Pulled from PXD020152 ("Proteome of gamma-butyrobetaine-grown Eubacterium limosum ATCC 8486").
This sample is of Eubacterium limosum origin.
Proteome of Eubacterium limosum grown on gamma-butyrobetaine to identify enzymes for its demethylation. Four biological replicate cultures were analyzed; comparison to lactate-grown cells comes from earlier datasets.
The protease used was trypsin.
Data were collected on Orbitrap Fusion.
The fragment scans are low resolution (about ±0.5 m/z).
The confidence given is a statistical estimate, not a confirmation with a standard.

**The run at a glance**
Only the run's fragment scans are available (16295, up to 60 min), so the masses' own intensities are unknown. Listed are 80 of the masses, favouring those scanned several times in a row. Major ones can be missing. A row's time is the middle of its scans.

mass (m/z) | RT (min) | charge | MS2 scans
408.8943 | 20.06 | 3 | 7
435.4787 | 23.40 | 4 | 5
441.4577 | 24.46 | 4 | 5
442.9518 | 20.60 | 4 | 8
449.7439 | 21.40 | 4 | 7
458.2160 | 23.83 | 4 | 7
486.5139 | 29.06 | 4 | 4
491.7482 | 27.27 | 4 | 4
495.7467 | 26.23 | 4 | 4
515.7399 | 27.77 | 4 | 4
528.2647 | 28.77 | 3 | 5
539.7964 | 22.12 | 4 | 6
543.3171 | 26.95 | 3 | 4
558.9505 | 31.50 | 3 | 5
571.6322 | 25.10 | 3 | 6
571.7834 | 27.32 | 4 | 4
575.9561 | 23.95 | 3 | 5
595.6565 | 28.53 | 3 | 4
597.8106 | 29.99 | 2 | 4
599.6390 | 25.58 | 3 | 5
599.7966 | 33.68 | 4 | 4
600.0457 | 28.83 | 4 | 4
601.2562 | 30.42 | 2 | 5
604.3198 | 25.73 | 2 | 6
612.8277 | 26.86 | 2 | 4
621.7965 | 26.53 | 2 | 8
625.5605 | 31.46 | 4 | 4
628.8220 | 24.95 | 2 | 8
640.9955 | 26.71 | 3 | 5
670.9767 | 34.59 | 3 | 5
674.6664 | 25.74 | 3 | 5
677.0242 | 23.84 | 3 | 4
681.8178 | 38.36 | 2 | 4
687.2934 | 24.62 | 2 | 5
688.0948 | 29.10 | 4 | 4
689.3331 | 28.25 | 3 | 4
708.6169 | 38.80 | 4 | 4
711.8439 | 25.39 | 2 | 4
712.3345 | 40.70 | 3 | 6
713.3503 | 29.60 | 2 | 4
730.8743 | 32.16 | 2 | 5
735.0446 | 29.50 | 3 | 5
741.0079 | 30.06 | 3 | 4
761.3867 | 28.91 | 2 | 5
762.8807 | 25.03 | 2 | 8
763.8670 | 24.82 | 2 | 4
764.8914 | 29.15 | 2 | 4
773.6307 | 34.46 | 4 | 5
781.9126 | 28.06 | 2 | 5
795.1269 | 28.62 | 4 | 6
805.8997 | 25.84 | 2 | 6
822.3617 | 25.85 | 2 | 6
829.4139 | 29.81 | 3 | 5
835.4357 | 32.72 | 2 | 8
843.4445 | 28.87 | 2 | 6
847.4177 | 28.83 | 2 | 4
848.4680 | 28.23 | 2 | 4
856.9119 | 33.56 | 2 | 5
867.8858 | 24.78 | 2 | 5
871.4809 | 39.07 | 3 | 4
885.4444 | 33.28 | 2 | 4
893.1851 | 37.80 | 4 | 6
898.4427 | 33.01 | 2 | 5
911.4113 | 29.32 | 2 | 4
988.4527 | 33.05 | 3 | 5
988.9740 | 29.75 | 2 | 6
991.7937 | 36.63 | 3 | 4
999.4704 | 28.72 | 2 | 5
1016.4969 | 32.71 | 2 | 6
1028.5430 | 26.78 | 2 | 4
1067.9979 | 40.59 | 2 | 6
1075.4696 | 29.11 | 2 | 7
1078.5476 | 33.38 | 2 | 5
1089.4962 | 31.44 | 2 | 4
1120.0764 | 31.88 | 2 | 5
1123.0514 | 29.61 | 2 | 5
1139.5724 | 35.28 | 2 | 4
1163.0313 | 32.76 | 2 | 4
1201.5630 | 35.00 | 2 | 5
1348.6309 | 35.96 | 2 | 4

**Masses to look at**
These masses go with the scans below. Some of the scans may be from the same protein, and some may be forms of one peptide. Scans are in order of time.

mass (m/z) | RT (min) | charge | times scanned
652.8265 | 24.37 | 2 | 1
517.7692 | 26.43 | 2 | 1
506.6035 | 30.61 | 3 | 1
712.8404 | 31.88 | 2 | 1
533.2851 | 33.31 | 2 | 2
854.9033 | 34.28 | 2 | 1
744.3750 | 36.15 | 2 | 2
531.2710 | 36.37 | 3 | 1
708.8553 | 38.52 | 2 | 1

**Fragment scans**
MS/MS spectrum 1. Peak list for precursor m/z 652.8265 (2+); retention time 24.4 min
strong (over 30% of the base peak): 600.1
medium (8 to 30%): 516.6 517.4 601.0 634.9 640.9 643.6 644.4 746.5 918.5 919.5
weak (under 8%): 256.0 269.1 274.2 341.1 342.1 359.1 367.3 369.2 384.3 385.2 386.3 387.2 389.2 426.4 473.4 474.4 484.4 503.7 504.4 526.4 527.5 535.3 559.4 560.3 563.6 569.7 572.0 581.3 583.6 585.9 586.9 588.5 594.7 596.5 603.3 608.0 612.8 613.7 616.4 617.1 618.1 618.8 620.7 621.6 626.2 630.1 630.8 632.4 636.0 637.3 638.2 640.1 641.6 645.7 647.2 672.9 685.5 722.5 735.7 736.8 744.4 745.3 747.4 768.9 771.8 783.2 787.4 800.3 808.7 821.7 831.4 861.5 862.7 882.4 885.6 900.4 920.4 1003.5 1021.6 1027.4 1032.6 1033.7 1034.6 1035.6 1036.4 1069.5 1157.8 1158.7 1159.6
Ions assigned: 918.5 [y8], 516.6 [y9 2+], 919.5 [y8 isotope], 746.5 [y6], 256.0 [b3-H2O], 484.4 [y4], 385.2 [y3], 559.4 [b6], 861.5 [y7], 274.2 [b3], 747.4 [y6 isotope], 862.7 [y7 isotope], 386.3 [y3 isotope]
Putative peptide: GSEIGDYVVTHK - 99%
Source protein: NADP-dependent glyceraldehyde-3-phosphate dehydrogenase (B2M23_14825, A0AAC9W4B0)

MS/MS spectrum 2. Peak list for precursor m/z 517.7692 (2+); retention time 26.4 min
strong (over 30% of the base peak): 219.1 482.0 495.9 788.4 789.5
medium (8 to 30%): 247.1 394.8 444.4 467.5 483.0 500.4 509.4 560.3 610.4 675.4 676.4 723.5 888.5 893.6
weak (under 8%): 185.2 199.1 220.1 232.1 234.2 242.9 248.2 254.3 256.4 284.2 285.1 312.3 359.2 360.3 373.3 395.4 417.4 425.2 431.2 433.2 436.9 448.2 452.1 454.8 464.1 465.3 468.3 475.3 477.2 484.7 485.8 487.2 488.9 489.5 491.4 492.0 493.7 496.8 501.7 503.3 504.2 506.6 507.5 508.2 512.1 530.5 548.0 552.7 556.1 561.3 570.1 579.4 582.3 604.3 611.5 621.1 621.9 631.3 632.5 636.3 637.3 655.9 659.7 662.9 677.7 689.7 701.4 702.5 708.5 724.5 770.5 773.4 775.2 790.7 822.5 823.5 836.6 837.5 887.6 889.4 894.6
Ions assigned: 788.4 [y6], 789.5 [y6 isotope], 219.1 [a2], 247.1 [b2], 675.4 [y5], 394.8 [y6 2+], 676.4 [y5 isotope], 444.4 [y7 2+], 560.3 [y4], 888.5 [b7], 431.2 [y3], 475.3 [b4], 284.2 [y2], 360.3 [b3], 604.3 [b5]
Putative peptide: FVIDEFHK - 99%
Source protein: Adenine phosphoribosyltransferase (apt, A0AAC9W333)

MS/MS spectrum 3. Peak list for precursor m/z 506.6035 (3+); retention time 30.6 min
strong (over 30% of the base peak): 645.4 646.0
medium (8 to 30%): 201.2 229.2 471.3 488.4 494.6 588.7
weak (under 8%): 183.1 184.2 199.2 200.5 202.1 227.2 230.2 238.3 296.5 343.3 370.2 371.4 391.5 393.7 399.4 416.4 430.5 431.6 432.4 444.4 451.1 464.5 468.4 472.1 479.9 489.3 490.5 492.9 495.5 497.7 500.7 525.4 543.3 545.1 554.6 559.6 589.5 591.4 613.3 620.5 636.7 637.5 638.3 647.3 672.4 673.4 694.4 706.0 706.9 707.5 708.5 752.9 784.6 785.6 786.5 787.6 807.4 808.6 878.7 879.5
Ions assigned: 645.4 [y11 2+], 201.2 [a2], 588.7 [y10 2+], 229.2 [b2], 488.4 [y8 2+], 494.6 [y4], 545.1 [y9 2+], 591.4 [y5], 343.3 [b3], 543.3 [b5]
Putative peptide: DINSLIRDPEAFK - 99%
Source protein: Adenine phosphoribosyltransferase (apt, A0AAC9W333)

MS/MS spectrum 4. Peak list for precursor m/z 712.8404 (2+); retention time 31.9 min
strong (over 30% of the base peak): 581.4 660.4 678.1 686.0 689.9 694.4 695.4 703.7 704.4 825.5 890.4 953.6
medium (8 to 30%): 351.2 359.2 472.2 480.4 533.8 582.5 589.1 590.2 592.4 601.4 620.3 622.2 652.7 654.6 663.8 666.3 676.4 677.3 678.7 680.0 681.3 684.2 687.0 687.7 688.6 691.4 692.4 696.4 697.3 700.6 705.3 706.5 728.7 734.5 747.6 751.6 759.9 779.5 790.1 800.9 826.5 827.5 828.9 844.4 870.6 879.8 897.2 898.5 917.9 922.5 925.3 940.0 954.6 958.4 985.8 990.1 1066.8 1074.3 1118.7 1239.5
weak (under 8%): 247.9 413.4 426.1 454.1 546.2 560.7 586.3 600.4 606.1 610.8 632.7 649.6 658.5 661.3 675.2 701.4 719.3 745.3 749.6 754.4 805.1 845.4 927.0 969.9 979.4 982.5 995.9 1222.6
Ions assigned: 703.7 [precursor-H2O 2+], 694.4 [y6], 953.6 [y8], 581.4 [y5], 695.4 [y6 isotope], 825.5 [y7], 844.4 [b8], 351.2 [y3], 954.6 [y8 isotope], 676.4 [y6-H2O], 826.5 [y7 isotope], 480.4 [y4], 582.5 [y5 isotope], 472.2 [b5], 359.2 [b4], 454.1 [b5-H2O], 600.4 [b6], 845.4 [b8 isotope], 413.4 [y7 2+]
Putative peptide: GEGDIQMLTEFGK - 99%
Source protein: Riboflavin biosynthesis protein (B2M23_19020, A0AAC9QXP7)

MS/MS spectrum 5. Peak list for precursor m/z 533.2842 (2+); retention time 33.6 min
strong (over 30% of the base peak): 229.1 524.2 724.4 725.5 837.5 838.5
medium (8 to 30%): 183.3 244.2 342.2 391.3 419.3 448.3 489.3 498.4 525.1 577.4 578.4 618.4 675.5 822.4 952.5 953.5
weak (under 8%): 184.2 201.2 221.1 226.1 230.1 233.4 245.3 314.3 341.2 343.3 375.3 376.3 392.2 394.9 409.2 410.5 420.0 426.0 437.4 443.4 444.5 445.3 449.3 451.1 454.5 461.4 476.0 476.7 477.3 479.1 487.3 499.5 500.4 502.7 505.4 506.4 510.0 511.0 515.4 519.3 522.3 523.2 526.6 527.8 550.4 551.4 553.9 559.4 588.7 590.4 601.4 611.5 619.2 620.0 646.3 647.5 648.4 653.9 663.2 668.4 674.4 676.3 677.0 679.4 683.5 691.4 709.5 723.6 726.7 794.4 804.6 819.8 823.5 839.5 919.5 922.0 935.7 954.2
Ions assigned: 837.5 [y7], 724.4 [y6], 524.2 [precursor-H2O 2+], 838.5 [y7 isotope], 725.5 [y6 isotope], 229.1 [b2], 577.4 [y5], 822.4 [b7], 448.3 [y4], 244.2 [y2], 419.3 [y7 2+], 952.5 [y8], 342.2 [b3], 489.3 [b4], 953.5 [y8 isotope], 391.3 [y3], 618.4 [b5], 578.4 [y5 isotope], 675.5 [b6], 449.3 [y4 isotope], 823.5 [b7 isotope], 201.2 [a2], 461.4 [a4], 314.3 [a3], 676.3 [b6 isotope], 919.5 [b8], 392.2 [y3 isotope]
Putative peptide: IDIFEGFPK - 99%
Source protein: Adenine phosphoribosyltransferase (apt, A0AAC9W333)

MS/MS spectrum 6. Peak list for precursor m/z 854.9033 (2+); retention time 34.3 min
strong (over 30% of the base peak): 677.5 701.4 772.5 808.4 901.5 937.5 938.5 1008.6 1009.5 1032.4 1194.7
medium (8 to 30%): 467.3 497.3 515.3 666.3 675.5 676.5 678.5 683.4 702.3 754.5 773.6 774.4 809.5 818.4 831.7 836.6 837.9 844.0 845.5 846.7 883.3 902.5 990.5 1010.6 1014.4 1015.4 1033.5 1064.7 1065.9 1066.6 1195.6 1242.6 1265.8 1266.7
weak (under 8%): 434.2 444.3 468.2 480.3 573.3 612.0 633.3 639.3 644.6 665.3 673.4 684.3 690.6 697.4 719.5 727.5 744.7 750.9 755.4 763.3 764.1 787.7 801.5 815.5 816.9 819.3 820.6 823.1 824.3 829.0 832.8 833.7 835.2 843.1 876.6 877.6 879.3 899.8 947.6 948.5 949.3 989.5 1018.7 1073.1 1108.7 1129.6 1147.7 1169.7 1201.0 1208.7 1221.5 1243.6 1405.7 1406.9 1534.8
Ions assigned: 677.5 [y5], 1008.6 [y8], 808.4 [y6], 1032.4 [b9], 937.5 [y7], 1194.7 [y9], 901.5 [b8], 772.5 [b7], 1009.5 [y8 isotope], 938.5 [y7 isotope], 701.4 [b6], 678.5 [y5 isotope], 1033.5 [b9 isotope], 1242.6 [b11], 809.5 [y6 isotope], 683.4 [b6-H2O], 1195.6 [y9 isotope], 1265.8 [y10], 467.3 [y3], 754.5 [b7-H2O], 1266.7 [y10 isotope], 515.3 [b5], 773.6 [b7 isotope], 702.3 [b6 isotope], 902.5 [b8 isotope], 497.3 [b5-H2O], 990.5 [y8-H2O], 697.4 [y11 2+], 1534.8 [b13], 1405.7 [b12], 1243.6 [b11 isotope], 673.4 [a6], 633.3 [y10 2+], 444.3 [b4], 468.2 [y3 isotope], 1129.6 [b10]
Putative peptide: DSLQAWAEMPIYER - 99%
Source protein: NADP-dependent glyceraldehyde-3-phosphate dehydrogenase (B2M23_14825, A0AAC9W4B0)

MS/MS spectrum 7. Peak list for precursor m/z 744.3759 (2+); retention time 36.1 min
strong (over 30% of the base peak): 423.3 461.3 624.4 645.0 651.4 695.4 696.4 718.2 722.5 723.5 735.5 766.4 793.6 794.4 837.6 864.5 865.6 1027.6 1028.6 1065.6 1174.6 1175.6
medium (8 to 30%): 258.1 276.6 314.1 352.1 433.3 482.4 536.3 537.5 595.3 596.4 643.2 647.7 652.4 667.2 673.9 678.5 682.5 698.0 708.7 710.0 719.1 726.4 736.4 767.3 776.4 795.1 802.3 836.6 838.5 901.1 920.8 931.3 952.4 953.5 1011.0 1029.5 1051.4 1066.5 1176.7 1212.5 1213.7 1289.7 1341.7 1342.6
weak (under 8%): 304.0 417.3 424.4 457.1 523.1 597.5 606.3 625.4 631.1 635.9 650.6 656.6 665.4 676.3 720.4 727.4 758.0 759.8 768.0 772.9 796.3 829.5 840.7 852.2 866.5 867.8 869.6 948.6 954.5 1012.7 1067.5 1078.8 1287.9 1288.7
Ions assigned: 722.5 [y6], 793.6 [y7], 1174.6 [y10], 651.4 [y5], 864.5 [y8], 423.3 [y3], 837.6 [b8], 766.4 [b7], 1027.6 [y9], 695.4 [b6], 1175.6 [y10 isotope], 794.4 [y7 isotope], 735.5 [precursor-H2O 2+], 624.4 [b5], 1028.6 [y9 isotope], 1065.6 [b10], 461.3 [b4], 723.5 [y6 isotope], 1212.5 [b11], 767.3 [b7 isotope], 1066.5 [b10 isotope], 596.4 [a5], 1341.7 [b12], 433.3 [a4], 1213.7 [b11 isotope], 536.3 [y4], 952.4 [b9], 776.4 [y7-NH3], 838.5 [b8 isotope], 652.4 [y5 isotope], 314.1 [b3], 1342.6 [b12 isotope], 1287.9 [y11], 424.4 [y3 isotope], 606.3 [b5-H2O], 625.4 [b5 isotope]
Putative peptide: AEIFYAAADLFEK - 99%
Source protein: NADP-dependent glyceraldehyde-3-phosphate dehydrogenase (B2M23_14825, A0AAC9W4B0)

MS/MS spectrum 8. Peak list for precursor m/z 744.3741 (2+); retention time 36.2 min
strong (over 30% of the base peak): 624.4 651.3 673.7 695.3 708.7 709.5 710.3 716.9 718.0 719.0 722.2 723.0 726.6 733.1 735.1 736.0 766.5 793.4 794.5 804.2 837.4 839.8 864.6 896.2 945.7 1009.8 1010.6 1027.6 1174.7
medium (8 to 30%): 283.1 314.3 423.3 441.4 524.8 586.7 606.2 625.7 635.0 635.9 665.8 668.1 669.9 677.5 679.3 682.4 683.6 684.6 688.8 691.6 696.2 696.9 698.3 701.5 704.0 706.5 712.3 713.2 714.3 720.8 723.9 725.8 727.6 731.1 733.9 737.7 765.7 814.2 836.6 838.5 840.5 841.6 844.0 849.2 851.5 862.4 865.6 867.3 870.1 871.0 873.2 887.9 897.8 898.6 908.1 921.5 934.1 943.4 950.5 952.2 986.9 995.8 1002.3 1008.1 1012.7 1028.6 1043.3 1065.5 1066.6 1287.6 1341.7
The same precursor as scan 7 and at about the same time. Recurring here: scan 7's y3, y5, y6, y7, y8, y9, y10 and y11.
Ions assigned: 864.6 [y8], 722.2 [y6], 1174.7 [y10], 695.3 [b6], 624.4 [b5], 793.4 [y7], 651.3 [y5], 1027.6 [y9], 766.5 [b7], 837.4 [b8], 1341.7 [b12], 865.6 [y8 isotope], 677.5 [b6-H2O], 314.3 [b3], 606.2 [b5-H2O], 1028.6 [y9 isotope], 838.5 [b8 isotope], 1065.5 [b10], 696.2 [b6 isotope], 1287.6 [y11], 423.3 [y3]
Putative peptide: AEIFYAAADLFEK - 99%
Source protein: NADP-dependent glyceraldehyde-3-phosphate dehydrogenase (B2M23_14825, A0AAC9W4B0)

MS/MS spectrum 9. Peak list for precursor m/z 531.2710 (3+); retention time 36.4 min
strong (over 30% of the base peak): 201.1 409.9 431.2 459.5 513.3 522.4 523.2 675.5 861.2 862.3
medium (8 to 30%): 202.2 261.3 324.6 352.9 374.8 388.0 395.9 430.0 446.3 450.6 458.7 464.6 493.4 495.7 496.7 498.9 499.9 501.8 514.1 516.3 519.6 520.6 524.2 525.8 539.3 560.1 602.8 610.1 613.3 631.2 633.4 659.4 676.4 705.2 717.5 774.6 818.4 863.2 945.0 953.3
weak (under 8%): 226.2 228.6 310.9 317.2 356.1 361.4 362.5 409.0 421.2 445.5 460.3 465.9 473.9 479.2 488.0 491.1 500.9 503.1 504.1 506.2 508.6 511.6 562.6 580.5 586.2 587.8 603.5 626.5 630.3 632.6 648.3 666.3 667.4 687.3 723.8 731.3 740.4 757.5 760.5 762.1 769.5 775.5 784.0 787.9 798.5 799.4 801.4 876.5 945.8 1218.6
Ions assigned: 459.5 [b9 2+], 675.5 [y6], 409.9 [b8 2+], 774.6 [y7], 717.5 [y13 2+], 705.2 [b7], 388.0 [y7 2+], 560.1 [y5], 676.4 [y6 isotope], 610.1 [b12 2+], 261.3 [y2], 818.4 [b8], 445.5 [y4], 775.5 [y7 isotope], 1218.6 [b12], 421.2 [b4], 630.3 [b6-H2O], 648.3 [b6]
Putative peptide: SADFVQGLVDDALNK - 99%
Source protein: NADP-dependent glyceraldehyde-3-phosphate dehydrogenase (B2M23_14825, A0AAC9W4B0)

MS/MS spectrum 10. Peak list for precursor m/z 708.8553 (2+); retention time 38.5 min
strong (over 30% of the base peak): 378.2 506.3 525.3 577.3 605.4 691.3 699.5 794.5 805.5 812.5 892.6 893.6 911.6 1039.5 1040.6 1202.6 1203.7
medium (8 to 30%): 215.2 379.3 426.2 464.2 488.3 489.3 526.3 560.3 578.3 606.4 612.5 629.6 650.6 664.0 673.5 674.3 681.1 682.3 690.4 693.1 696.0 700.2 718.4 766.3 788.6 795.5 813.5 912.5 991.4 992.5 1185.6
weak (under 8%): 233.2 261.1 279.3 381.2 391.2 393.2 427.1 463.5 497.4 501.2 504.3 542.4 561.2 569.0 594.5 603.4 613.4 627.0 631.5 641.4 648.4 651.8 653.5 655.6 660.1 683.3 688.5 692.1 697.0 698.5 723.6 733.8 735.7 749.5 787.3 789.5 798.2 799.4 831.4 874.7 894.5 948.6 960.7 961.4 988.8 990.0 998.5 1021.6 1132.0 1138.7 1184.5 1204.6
Ions assigned: 1202.6 [b10], 1039.5 [b9], 911.6 [b8], 378.2 [y3], 605.4 [y5], 1203.7 [b10 isotope], 892.6 [y8], 812.5 [b7], 506.3 [y4], 525.3 [b4], 1040.6 [b9 isotope], 794.5 [b7-H2O], 805.5 [y7], 893.6 [y8 isotope], 215.2 [y2], 912.5 [b8 isotope], 426.2 [b3], 612.5 [b5], 379.3 [y3 isotope], 526.3 [b4 isotope], 718.4 [y6], 813.5 [b7 isotope], 606.4 [y5 isotope], 1185.6 [b10-NH3], 489.3 [y4-NH3], 488.3 [y4-H2O], 795.5 [b7-H2O isotope], 613.4 [b5 isotope], 1021.6 [b9-H2O], 427.1 [b3 isotope], 1138.7 [y10], 261.1 [b2-H2O], 1184.5 [b10-H2O], 279.3 [b2]
Putative peptide: DYFVSSLVQYPV - 99%
Source protein: Adenine phosphoribosyltransferase (apt, A0AAC9W333)

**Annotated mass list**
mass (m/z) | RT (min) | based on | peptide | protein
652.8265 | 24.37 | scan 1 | GSEIGDYVVTHK | NADP-dependent glyceraldehyde-3-phosphate dehydrogenase (A0AAC9W4B0)
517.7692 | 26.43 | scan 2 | FVIDEFHK | apt
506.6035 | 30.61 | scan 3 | DINSLIRDPEAFK | apt
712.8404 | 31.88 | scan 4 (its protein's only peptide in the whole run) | GEGDIQMLTEFGK | Riboflavin biosynthesis protein (A0AAC9QXP7) (rests on one peptide)
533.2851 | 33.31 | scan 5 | IDIFEGFPK | apt
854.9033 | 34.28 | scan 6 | DSLQAWAEMPIYER | NADP-dependent glyceraldehyde-3-phosphate dehydrogenase (A0AAC9W4B0)
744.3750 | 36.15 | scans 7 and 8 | AEIFYAAADLFEK | NADP-dependent glyceraldehyde-3-phosphate dehydrogenase (A0AAC9W4B0)
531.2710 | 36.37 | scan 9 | SADFVQGLVDDALNK | NADP-dependent glyceraldehyde-3-phosphate dehydrogenase (A0AAC9W4B0)
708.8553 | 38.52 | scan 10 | DYFVSSLVQYPV | apt

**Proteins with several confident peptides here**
- Scans 1, 6, 7, 8 and 9: 4 peptides of NADP-dependent glyceraldehyde-3-phosphate dehydrogenase (B2M23_14825, A0AAC9W4B0). These scans cover residues 66-92, 225-236 and 345-359 of its 493 residues.
- Scans 2, 3, 5 and 10: 4 peptides of Adenine phosphoribosyltransferase (apt, A0AAC9W333). These scans cover residues 7-15, 22-42 and 161-172 of its 172 residues.